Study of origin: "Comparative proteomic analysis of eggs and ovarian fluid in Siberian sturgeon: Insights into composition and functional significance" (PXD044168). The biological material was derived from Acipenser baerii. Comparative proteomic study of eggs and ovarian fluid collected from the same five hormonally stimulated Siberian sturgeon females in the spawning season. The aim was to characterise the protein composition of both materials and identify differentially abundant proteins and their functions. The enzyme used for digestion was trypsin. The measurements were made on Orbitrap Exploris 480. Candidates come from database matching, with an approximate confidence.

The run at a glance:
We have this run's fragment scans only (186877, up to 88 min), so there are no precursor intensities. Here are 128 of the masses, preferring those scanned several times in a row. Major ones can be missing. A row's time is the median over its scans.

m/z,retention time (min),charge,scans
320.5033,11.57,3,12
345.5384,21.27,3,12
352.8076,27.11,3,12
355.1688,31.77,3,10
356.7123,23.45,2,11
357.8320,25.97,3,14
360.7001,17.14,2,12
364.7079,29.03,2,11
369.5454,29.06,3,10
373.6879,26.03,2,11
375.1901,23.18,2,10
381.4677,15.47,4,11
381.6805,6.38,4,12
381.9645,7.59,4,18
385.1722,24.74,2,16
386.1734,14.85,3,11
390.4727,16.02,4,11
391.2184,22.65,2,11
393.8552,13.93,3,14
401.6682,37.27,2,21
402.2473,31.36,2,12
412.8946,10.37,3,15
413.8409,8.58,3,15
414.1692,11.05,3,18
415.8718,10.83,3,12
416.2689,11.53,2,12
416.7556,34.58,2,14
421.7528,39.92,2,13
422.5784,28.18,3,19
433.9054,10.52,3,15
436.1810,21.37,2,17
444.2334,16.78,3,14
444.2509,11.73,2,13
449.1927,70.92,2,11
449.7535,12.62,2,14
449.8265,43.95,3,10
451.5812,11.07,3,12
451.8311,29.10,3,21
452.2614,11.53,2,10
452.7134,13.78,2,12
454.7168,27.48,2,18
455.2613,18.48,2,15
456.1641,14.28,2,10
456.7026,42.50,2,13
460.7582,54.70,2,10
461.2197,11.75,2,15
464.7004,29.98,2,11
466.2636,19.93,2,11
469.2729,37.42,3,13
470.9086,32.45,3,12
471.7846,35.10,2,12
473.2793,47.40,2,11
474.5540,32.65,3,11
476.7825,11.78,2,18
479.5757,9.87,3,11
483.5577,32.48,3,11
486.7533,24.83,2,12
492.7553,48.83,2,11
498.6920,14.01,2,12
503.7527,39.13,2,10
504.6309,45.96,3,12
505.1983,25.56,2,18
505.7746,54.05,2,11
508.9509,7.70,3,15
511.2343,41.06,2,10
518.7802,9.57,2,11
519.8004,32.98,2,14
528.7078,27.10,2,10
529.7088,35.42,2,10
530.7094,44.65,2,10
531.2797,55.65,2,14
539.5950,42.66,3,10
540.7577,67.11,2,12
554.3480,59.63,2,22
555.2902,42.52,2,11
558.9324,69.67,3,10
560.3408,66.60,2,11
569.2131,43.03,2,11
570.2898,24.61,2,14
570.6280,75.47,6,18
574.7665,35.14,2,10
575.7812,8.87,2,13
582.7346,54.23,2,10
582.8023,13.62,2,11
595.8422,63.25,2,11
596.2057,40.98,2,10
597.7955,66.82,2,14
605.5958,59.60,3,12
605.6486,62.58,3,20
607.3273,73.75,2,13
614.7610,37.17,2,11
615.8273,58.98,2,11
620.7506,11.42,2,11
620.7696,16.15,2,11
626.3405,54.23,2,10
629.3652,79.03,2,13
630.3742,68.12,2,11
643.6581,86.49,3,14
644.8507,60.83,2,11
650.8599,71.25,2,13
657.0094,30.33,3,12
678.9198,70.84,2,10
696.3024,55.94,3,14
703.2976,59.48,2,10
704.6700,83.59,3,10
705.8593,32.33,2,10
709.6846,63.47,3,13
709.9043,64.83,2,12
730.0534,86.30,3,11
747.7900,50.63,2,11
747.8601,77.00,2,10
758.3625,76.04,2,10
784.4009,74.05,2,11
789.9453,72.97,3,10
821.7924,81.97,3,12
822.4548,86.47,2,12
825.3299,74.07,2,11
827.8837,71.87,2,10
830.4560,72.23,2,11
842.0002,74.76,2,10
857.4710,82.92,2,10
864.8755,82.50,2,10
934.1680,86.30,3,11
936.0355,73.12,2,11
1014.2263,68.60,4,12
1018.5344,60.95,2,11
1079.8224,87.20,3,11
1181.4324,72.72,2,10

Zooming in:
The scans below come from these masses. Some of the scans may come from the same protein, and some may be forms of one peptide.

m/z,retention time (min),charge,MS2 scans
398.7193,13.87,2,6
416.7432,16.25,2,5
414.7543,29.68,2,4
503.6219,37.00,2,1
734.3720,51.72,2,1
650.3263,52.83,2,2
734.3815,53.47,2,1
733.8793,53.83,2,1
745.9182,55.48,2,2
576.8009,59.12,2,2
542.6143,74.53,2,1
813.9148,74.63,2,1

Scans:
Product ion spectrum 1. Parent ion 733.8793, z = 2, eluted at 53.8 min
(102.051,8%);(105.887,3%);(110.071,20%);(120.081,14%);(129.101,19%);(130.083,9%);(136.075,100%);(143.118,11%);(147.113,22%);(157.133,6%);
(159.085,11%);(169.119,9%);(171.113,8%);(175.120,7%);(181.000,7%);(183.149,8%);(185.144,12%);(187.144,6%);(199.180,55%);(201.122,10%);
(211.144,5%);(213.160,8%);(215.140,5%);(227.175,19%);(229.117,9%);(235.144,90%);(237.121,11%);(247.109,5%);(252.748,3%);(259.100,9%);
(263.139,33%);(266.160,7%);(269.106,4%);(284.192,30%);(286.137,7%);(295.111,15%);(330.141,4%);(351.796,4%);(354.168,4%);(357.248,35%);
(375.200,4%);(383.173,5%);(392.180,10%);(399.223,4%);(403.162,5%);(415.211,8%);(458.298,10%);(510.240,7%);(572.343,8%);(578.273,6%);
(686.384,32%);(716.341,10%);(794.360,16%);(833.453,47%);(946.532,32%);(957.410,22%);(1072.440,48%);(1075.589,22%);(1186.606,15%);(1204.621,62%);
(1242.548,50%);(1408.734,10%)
Identified fragments: 147.113 (y1), 357.248 (y3), 458.298 (y4), 572.343 (y5), 686.384 (y6), 833.453 (y7), 946.532 (y8), 1075.589 (y9), 1204.621 (y10), 263.139 (b2), 392.180 (b3), 129.101 (y1-H2O), 1186.606 (y10-H2O), 235.144 (a2), 183.149 (int(PI-CO)), 201.122 (int(VE-CO)), 211.144 (int(PI)), 229.117 (int(VE)), 330.141 (int(NNT)), 375.200 (int(LFN)), 120.081 (immonium F), 136.075 (immonium Y)
Peptide matches:
* YVEELFNNTPIK (confidence 0.99)
From: Aminopeptidase W07G4.4 (lap-2, A0AAD8CPG9, Acipenser oxyrinchus)
Probably co-isolated: LLGLDYSEYMHK, 2+, precursor 734.86. Ions: 227.175 (b2), 415.211 (y3), 578.273 (y4), 957.410 (y7), 1072.440 (y8), 1242.548 (y10)

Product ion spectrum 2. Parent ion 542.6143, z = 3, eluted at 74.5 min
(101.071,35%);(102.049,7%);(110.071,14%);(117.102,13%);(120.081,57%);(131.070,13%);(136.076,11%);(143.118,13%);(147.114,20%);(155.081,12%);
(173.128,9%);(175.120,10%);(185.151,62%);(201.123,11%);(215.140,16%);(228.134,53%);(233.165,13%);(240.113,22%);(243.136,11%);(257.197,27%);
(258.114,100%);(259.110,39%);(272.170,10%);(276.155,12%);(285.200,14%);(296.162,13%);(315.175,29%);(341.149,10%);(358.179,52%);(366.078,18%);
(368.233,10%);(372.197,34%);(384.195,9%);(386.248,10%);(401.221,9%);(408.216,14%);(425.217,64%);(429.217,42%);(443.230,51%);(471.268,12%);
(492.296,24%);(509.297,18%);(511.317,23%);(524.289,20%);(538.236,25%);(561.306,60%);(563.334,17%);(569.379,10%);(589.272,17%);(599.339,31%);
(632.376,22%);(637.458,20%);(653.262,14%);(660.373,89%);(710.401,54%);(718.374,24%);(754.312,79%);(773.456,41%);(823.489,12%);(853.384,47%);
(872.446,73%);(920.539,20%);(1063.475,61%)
Identified fragments: 147.114 (y1), 276.155 (y2), 538.236 (y4), 653.262 (y5), 754.312 (y6), 853.384 (y7), 561.306 (b5), 660.373 (b6), 773.456 (b7), 632.376 (a6), 366.078 (int(TDC[Methylthio])), 120.081 (immonium F)
Peptide matches:
* KFDGIVLVTDC[Methylthio]IEK (confidence 0.99)
From: Aminopeptidase W07G4.4 (lap-2, A0AAD8CPG9, Acipenser oxyrinchus)

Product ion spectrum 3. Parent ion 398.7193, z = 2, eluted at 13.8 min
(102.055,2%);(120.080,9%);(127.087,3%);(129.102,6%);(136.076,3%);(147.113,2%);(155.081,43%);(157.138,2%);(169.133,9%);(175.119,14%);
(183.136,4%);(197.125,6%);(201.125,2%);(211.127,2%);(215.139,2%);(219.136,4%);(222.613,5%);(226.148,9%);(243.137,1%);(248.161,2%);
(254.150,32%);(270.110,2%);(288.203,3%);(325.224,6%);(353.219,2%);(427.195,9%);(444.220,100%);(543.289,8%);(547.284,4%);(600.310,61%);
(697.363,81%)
Identified fragments: 175.119 (y1), 444.220 (y4), 222.613 (y4++), 543.289 (y5), 600.310 (y6), 697.363 (y7), 197.125 (b2), 254.150 (b3), 353.219 (b4), 427.195 (y4-NH3), 169.133 (a2), 325.224 (a4), 127.087 (int(PG-CO)), 155.081 (int(PG)), 270.110 (int(PGD))
Peptide matches:
* VPGVPGDR (confidence 0.99)
From: Aminopeptidase W07G4.4 (lap-2, A0AAD8CPG9, Acipenser oxyrinchus)

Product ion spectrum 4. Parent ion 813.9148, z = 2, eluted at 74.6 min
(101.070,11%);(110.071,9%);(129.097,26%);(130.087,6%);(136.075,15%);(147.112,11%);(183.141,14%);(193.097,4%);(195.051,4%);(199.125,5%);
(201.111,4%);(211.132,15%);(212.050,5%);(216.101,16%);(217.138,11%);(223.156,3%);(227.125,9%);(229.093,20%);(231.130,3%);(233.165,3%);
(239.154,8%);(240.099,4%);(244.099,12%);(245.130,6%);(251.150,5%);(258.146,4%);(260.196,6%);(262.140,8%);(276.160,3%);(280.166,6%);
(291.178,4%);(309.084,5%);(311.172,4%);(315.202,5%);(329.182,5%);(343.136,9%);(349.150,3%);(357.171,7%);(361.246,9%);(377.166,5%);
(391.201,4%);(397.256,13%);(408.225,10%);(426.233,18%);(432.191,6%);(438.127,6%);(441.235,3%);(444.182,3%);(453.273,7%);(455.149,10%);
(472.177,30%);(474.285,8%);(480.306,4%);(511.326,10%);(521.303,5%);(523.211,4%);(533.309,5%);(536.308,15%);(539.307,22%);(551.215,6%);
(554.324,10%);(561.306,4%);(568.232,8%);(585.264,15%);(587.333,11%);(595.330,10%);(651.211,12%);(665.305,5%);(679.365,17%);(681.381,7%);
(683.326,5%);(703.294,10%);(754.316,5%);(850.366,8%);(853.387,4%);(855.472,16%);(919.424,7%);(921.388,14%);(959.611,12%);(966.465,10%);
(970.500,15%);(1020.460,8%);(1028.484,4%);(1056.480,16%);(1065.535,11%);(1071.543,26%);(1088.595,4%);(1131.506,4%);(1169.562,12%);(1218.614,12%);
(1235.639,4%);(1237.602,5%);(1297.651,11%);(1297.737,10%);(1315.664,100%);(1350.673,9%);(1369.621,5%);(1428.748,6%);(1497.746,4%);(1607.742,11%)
Identified fragments: 147.112 (y1), 276.160 (y2), 754.316 (y6), 853.387 (y7), 966.465 (y8), 1065.535 (y9), 1235.639 (y11), 1497.746 (y13), 391.201 (b3), 561.306 (b5), 1088.595 (b10), 1237.602 (b11), 1350.673 (b12), 130.087 (y1-NH3), 258.146 (y2-H2O), 1218.614 (y11-NH3), 533.309 (a5)
Peptide matches:
* KFDGIVLVTDC[Methylthio]IEK at M+1 (confidence 0.90)
From: Aminopeptidase W07G4.4 (lap-2, A0AAD8CPG9, Acipenser oxyrinchus)

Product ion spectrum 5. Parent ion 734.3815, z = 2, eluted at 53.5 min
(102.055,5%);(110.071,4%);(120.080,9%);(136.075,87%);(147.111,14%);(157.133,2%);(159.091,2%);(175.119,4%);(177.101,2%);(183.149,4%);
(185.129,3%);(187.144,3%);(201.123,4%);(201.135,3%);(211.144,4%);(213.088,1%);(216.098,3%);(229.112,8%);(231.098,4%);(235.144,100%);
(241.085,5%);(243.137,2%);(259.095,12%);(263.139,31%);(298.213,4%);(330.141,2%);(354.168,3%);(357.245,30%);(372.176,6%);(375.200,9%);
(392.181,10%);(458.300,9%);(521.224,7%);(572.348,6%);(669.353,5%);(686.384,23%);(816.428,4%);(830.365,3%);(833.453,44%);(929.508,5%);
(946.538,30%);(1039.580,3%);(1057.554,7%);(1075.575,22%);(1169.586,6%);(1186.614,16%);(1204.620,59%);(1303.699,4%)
Identified fragments: 147.111 (y1), 357.245 (y3), 458.300 (y4), 572.348 (y5), 686.384 (y6), 833.453 (y7), 946.538 (y8), 1075.575 (y9), 1204.620 (y10), 1303.699 (y11), 263.139 (b2), 392.181 (b3), 521.224 (b4), 669.353 (y6-NH3), 816.428 (y7-NH3), 929.508 (y8-NH3), 1057.554 (y9-H2O), 1186.614 (y10-H2O), 235.144 (a2), 183.149 (int(PI-CO)), 211.144 (int(PI)), 216.098 (int(NT)), 330.141 (int(NNT)), 354.168 (int(EEL-H2O)), 372.176 (int(EEL)), 375.200 (int(LFN)), 102.055 (immonium E), 120.080 (immonium F), 136.075 (immonium Y)
Peptide matches:
* YVEELFNNTPIK at M+1 (confidence 0.99)
From: Aminopeptidase W07G4.4 (lap-2, A0AAD8CPG9, Acipenser oxyrinchus)

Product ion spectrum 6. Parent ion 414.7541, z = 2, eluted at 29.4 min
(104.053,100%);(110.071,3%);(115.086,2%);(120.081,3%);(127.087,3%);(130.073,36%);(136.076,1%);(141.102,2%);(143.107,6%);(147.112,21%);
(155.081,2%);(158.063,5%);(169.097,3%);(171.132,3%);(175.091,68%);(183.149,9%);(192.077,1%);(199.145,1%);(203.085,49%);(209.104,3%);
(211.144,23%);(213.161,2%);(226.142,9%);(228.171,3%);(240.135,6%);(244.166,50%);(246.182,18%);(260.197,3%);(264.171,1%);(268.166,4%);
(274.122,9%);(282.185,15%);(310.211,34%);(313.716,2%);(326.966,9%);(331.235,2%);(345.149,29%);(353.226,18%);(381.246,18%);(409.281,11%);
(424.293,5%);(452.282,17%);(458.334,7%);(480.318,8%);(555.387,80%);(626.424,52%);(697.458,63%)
Identified fragments: 147.112 (y1), 246.182 (y2), 458.334 (y4), 555.387 (y5), 626.424 (y6), 313.716 (y6++), 697.458 (y7), 203.085 (b2), 274.122 (b3), 228.171 (y2-H2O), 175.091 (a2), 141.102 (int(AP-CO)), 169.097 (int(AP)), 183.149 (int(PL-CO)), 199.145 (int(VV)), 211.144 (int(PL)), 213.161 (int(LV)), 240.135 (int(AAP)), 310.211 (int(PLV)), 409.281 (int(PLVV)), 104.053 (immonium M)
Peptide matches:
* MAAPLVVK (confidence 0.99)
From: Aminopeptidase W07G4.4 (lap-2, A0AAD8CPG9, Acipenser oxyrinchus)

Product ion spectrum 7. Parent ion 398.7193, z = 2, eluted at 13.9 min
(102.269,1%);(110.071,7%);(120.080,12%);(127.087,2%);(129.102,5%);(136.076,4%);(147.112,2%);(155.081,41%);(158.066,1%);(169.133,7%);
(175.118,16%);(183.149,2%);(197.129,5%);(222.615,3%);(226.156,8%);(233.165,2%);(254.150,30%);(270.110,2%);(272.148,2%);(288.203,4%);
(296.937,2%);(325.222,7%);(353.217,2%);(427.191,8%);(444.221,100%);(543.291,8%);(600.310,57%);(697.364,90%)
The same precursor as scan 3 and at about the same time. Shared peaks include scan 3's b3, b4, y1, y4, y4++, y5, y6 and y7.
Identified fragments: 175.118 (y1), 444.221 (y4), 222.615 (y4++), 543.291 (y5), 272.148 (y5++), 600.310 (y6), 697.364 (y7), 197.129 (b2), 254.150 (b3), 353.217 (b4), 427.191 (y4-NH3), 169.133 (a2), 226.156 (a3), 325.222 (a4), 127.087 (int(PG-CO)), 155.081 (int(PG)), 270.110 (int(PGD))
Peptide matches:
* VPGVPGDR (confidence 0.99)
From: Aminopeptidase W07G4.4 (lap-2, A0AAD8CPG9, Acipenser oxyrinchus)

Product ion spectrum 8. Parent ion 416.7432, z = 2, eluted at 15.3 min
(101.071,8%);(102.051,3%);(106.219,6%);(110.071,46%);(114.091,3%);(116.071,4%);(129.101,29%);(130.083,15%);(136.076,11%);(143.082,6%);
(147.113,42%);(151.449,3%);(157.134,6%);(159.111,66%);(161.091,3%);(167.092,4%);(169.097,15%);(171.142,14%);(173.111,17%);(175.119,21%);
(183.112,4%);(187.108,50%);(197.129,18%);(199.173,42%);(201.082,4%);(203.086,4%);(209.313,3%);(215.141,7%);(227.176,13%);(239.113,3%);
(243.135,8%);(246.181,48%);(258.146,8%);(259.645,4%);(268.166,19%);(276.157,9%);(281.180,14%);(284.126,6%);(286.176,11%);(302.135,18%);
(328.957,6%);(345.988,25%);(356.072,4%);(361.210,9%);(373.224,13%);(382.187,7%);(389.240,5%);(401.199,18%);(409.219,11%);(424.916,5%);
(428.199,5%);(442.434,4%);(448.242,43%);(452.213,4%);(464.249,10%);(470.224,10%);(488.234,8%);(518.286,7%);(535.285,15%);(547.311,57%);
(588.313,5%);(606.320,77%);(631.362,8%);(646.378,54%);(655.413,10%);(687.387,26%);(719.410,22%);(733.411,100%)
Identified fragments: 147.113 (y1), 246.181 (y2), 361.210 (y3), 448.242 (y4), 547.311 (y5), 646.378 (y6), 733.411 (y7), 187.108 (b2), 286.176 (b3), 129.101 (y1-H2O), 169.097 (b2-H2O), 268.166 (b3-H2O), 159.111 (a2), 284.126 (int(VSD-H2O)), 302.135 (int(VSD))
Peptide matches:
* VSVVSDVK (confidence 0.99)
From: Aminopeptidase W07G4.4 (lap-2, A0AAD8CPG9, Acipenser oxyrinchus)

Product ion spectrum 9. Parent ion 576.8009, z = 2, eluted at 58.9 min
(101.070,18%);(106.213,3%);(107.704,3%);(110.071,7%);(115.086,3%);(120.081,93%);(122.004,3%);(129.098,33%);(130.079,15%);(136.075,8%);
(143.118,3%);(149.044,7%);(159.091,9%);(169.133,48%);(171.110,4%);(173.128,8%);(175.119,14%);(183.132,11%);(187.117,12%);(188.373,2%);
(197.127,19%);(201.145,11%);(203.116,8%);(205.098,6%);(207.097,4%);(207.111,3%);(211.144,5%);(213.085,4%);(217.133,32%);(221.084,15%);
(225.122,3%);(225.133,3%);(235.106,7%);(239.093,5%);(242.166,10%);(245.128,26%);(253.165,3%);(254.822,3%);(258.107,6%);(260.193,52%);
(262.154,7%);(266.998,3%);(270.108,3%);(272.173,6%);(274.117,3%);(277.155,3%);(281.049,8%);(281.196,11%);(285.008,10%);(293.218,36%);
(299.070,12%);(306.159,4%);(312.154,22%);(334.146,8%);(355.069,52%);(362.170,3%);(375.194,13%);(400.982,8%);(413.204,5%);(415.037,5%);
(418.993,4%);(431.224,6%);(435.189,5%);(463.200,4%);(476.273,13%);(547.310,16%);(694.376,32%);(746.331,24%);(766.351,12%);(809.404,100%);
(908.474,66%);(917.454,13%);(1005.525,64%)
Identified fragments: 476.273 (y4), 547.310 (y5), 694.376 (y6), 809.404 (y7), 908.474 (y8), 1005.525 (y9), 245.128 (b2), 217.133 (a2), 169.133 (int(PV-CO)), 197.127 (int(PV)), 312.154 (int(PVD)), 362.170 (int(VDF)), 435.189 (int(DFAT)), 120.081 (immonium F)
Peptide matches:
* FPVDFATDLK (confidence 0.99)
From: Aminopeptidase W07G4.4 (lap-2, A0AAD8CPG9, Acipenser oxyrinchus)

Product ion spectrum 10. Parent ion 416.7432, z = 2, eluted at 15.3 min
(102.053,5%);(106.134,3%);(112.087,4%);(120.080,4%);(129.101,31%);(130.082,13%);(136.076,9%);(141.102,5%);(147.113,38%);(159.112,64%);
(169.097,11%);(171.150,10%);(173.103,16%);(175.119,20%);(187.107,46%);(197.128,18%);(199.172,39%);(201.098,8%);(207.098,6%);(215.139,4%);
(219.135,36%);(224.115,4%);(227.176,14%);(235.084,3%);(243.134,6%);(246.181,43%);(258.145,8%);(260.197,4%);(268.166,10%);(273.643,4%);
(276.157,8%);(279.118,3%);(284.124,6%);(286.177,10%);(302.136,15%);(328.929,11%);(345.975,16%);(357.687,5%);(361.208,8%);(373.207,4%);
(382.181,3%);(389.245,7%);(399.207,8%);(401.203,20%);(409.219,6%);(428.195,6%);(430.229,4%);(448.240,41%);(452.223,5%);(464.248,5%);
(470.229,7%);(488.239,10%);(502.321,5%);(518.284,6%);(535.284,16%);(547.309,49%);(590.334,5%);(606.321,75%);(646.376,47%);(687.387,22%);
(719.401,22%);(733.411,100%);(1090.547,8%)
The same precursor as scan 8 and at about the same time. The peaks in common include scan 8's b3, y1, y2, y3, y4, y5, y6 and y7.
Identified fragments: 147.113 (y1), 246.181 (y2), 361.208 (y3), 448.240 (y4), 547.309 (y5), 646.376 (y6), 733.411 (y7), 187.107 (b2), 286.177 (b3), 129.101 (y1-H2O), 430.229 (y4-H2O), 169.097 (b2-H2O), 268.166 (b3-H2O), 159.112 (a2), 284.124 (int(VSD-H2O)), 302.136 (int(VSD)), 373.207 (int(SVVS)), 401.203 (int(VVSD))
Peptide matches:
* VSVVSDVK (confidence 0.99)
From: Aminopeptidase W07G4.4 (lap-2, A0AAD8CPG9, Acipenser oxyrinchus)

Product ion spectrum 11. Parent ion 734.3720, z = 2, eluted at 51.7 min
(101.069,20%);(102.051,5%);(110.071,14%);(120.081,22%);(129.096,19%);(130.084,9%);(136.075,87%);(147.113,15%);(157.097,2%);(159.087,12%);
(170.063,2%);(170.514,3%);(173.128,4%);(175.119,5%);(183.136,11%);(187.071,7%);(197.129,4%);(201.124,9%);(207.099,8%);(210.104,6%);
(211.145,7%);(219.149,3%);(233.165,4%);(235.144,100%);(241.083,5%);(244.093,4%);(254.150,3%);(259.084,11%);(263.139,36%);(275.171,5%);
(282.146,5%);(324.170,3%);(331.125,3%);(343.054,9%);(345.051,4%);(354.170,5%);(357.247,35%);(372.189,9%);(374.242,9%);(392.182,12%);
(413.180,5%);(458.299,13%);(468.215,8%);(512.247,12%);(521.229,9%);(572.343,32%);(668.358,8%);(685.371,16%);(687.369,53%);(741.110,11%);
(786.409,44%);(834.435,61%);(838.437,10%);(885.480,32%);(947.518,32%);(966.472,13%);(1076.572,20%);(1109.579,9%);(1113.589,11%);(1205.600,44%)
Compared with scan 1, this peptide measures about 0.99 Da heavier. The peaks in common include that scan's b2, b3, y1, y3, y4 and y5. Shifted by that mass: that scan's y6 to 687.369, y7 to 834.435, y8 to 947.518, y9 to 1076.572, y10 to 1205.600.
Identified fragments: 147.113 (y1), 357.247 (y3), 458.299 (y4), 572.343 (y5), 687.369 (y6), 834.435 (y7), 947.518 (y8), 1076.572 (y9), 1205.600 (y10), 263.139 (b2), 392.182 (b3), 521.229 (b4), 130.084 (y1-NH3), 235.144 (a2), 211.145 (int(PI)), 331.125 (int(N[Deamidated]NT)), 120.081 (immonium F), 136.075 (immonium Y)
Peptide matches:
* YVEELFN[Deamidated]NTPIK (confidence 0.95)
From: Aminopeptidase W07G4.4 (lap-2, A0AAD8CPG9, Acipenser oxyrinchus)

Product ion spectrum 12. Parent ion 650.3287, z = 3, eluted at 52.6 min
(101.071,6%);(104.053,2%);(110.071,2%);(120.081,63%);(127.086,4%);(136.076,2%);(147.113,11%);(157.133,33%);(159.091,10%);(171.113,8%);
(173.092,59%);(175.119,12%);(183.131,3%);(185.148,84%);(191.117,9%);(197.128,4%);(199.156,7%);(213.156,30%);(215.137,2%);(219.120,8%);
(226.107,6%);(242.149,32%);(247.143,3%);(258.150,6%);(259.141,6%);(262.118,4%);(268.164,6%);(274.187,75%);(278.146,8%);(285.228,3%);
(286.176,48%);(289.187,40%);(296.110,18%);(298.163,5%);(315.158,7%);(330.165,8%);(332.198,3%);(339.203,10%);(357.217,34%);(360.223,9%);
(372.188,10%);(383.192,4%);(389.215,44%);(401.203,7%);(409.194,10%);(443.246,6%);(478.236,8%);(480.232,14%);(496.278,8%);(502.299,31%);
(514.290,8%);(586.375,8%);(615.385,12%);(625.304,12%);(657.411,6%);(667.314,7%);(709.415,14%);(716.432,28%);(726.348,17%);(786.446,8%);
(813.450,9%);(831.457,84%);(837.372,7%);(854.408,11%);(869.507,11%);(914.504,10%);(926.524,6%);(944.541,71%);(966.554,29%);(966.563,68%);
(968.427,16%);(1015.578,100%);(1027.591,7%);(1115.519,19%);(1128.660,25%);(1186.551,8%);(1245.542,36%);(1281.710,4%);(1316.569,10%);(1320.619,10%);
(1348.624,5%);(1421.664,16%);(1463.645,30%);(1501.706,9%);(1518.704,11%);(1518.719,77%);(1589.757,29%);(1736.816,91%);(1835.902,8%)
Identified fragments: 175.119 (y1), 274.187 (y2), 389.215 (y3), 1320.619 (y11), 1421.664 (y12), 1518.719 (y13), 1589.757 (y14), 1736.816 (y15), 1835.902 (y16), 372.188 (y3-NH3), 1501.706 (y13-NH3), 268.164 (int(GPL)), 383.192 (int(GPLD)), 120.081 (immonium F), 136.076 (immonium Y)
Peptide matches:
* LVFAPTGPLDRDYDDVR (confidence 0.99)
From: Aminopeptidase W07G4.4 (lap-2, A0AAD8CPG9, Acipenser oxyrinchus)
Probably co-isolated: TAIAIDTIINQK, 2+, precursor 650.88. Ions: 147.113 (y1), 173.092 (b2), 286.176 (b3), 502.299 (y4), 615.385 (y5), 716.432 (y6), 831.457 (y7), 944.541 (y8), 1015.578 (y9), 1128.660 (y10)

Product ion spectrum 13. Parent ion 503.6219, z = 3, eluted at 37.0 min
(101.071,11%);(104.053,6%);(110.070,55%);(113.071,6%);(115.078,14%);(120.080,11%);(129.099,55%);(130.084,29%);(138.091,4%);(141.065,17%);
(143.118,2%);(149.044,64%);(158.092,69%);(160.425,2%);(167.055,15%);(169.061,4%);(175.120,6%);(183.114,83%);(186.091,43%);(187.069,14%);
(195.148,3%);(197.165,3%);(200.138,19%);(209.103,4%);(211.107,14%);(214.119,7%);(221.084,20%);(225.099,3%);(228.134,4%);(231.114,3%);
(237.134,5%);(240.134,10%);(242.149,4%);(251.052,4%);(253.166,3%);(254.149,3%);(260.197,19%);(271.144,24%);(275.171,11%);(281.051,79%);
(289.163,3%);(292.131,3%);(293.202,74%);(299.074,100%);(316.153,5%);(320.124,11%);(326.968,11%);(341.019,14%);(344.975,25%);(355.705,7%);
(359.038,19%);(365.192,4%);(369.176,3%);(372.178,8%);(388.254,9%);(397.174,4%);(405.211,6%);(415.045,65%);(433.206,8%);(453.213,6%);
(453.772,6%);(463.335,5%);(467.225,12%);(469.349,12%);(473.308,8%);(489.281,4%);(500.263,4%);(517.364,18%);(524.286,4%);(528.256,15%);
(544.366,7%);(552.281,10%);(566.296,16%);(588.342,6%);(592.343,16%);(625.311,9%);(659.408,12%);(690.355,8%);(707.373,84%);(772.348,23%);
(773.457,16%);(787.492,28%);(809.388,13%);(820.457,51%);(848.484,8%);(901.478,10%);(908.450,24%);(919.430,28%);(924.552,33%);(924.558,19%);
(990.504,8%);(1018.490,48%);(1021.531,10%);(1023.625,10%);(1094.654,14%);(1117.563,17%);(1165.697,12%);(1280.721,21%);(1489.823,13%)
Identified fragments: 260.197 (y2), 787.492 (y7), 924.552 (y8), 1023.625 (y9), 1094.654 (y10), 1165.697 (y11), 1280.721 (y12), 228.134 (b2), 453.772 (y8-H2O++), 211.107 (b2-NH3), 397.174 (b4-NH3), 467.225 (b5-H2O), 566.296 (b6-H2O), 919.430 (b9-H2O), 1018.490 (b10-H2O), 1117.563 (b11-H2O), 101.071 (a1), 200.138 (a2), 242.149 (int(AAV)), 453.213 (int(VHSE)), 110.070 (immonium H)
Peptide matches:
* QVDAAVHSEVVLLK at M+1 (confidence 0.99)
From: Aminopeptidase W07G4.4 (lap-2, A0AAD8CPG9, Acipenser oxyrinchus)

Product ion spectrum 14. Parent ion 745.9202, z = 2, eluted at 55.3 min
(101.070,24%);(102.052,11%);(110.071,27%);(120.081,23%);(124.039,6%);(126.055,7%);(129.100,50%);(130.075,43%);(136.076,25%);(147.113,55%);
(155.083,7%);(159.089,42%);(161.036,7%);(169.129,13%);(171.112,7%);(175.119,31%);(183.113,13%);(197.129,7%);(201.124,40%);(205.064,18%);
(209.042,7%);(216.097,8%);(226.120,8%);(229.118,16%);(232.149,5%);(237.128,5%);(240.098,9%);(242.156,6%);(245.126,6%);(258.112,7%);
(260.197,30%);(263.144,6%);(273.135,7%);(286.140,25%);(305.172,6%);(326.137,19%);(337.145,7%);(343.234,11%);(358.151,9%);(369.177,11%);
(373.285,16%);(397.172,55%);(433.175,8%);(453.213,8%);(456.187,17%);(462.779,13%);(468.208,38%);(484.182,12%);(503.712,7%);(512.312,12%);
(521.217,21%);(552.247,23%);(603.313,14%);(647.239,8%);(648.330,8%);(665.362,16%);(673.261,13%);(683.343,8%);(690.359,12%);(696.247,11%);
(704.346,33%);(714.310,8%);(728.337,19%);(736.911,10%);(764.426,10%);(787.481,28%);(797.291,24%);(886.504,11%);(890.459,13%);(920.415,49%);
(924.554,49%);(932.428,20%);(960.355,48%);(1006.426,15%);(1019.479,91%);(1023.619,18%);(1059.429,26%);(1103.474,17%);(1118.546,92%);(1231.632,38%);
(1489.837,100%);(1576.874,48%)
Identified fragments: 147.113 (y1), 260.197 (y2), 373.285 (y3), 924.554 (y8), 462.779 (y8++), 1023.619 (y9), 512.312 (y9++), 326.137 (b3), 397.172 (b4), 468.208 (b5), 920.415 (b9), 1019.479 (b10), 1118.546 (b11), 1231.632 (b12), 183.113 (a2), 369.177 (a4), 736.911 (precursor-H2O++), 101.070 (immonium Q), 110.071 (immonium H)
Peptide matches:
* [Gln->pyro-Glu]-QVDAAVHSEVVLLK (confidence 0.90)
From: Aminopeptidase W07G4.4 (lap-2, A0AAD8CPG9, Acipenser oxyrinchus)
Probably co-isolated: DIGM[Oxidation]VYTEQC[Methylthio]DR, 2+, precursor 746.30. Ions: 175.119 (y1), 229.118 (b2), 286.140 (b3), 433.175 (b4), 696.247 (y5), 797.291 (y6), 960.355 (y7), 1059.429 (y8)

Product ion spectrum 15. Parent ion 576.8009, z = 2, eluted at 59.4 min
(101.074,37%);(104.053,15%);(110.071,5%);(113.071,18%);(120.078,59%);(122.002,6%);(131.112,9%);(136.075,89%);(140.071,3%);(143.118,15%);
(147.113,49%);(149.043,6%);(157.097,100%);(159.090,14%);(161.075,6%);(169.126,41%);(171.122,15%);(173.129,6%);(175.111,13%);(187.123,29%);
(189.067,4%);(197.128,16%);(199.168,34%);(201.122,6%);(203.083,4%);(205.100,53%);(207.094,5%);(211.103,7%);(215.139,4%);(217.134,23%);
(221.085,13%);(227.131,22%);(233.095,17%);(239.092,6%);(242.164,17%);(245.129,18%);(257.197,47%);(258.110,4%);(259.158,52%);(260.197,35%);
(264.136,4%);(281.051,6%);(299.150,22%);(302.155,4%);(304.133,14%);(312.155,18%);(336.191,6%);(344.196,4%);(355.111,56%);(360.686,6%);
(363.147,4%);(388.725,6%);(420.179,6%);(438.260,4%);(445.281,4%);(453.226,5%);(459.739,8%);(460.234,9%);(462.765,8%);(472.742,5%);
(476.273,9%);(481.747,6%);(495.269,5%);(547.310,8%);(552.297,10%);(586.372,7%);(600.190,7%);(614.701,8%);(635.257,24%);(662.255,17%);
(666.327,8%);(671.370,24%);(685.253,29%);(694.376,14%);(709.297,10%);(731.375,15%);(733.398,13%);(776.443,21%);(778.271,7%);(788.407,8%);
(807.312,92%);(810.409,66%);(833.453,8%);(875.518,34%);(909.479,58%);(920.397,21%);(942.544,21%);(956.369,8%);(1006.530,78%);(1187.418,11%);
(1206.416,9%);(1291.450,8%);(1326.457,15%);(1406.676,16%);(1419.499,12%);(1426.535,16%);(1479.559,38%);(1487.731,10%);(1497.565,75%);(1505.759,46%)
The same precursor as scan 9 and at about the same time. The peaks in common include that scan's b2, y4, y5 and y6.
Identified fragments: 147.113 (y1), 260.197 (y2), 476.273 (y4), 547.310 (y5), 694.376 (y6), 245.129 (b2), 344.196 (b3), 217.134 (a2)
Peptide matches:
* FPVDFATDLK (confidence 0.90)
From: Aminopeptidase W07G4.4 (lap-2, A0AAD8CPG9, Acipenser oxyrinchus)

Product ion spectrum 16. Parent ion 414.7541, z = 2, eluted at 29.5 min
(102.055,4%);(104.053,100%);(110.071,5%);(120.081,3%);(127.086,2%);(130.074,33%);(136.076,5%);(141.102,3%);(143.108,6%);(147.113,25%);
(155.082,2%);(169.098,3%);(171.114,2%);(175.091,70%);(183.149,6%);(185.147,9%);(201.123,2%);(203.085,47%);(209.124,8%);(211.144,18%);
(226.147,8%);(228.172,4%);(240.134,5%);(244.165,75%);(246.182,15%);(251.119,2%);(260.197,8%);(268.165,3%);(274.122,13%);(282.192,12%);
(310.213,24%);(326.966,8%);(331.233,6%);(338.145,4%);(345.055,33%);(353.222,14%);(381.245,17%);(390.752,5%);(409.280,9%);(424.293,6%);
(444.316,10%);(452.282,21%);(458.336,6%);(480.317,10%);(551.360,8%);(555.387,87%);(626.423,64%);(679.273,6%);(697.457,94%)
The same precursor as scan 6 and at about the same time. The peaks in common include that scan's b2, b3, y1, y2, y4, y5, y6 and y7.
Identified fragments: 147.113 (y1), 246.182 (y2), 458.336 (y4), 555.387 (y5), 626.423 (y6), 697.457 (y7), 203.085 (b2), 274.122 (b3), 228.172 (y2-H2O), 175.091 (a2), 141.102 (int(AP-CO)), 169.098 (int(AP)), 183.149 (int(PL-CO)), 211.144 (int(PL)), 240.134 (int(AAP)), 310.213 (int(PLV)), 409.280 (int(PLVV)), 104.053 (immonium M)
Peptide matches:
* MAAPLVVK (confidence 0.99)
From: Aminopeptidase W07G4.4 (lap-2, A0AAD8CPG9, Acipenser oxyrinchus)

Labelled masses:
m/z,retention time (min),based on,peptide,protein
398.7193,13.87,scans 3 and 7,VPGVPGDR,lap-2
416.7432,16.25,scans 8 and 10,VSVVSDVK,lap-2
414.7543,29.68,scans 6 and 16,MAAPLVVK,lap-2
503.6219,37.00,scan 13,QVDAAVHSEVVLLK at M+1,lap-2
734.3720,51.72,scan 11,YVEELFN[Deamidated]NTPIK,lap-2
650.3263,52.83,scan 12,LVFAPTGPLDRDYDDVR,lap-2
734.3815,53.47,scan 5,YVEELFNNTPIK at M+1,lap-2
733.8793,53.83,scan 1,YVEELFNNTPIK,lap-2
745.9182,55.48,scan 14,[Gln->pyro-Glu]-QVDAAVHSEVVLLK,lap-2
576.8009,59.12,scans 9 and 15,FPVDFATDLK,lap-2
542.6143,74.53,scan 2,KFDGIVLVTDC[Methylthio]IEK,lap-2
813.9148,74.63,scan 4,KFDGIVLVTDC[Methylthio]IEK at M+1,lap-2

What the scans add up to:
- Scans 1, 2, 3, 4, 5, 6, 7, 8, 9, 10, 11, 12, 13, 14, 15 and 16: 8 peptides of Aminopeptidase W07G4.4 (lap-2, A0AAD8CPG9, Acipenser oxyrinchus). These scans cover residues 6-15, 18-31, 48-86 and 190-217 of its 515 residues.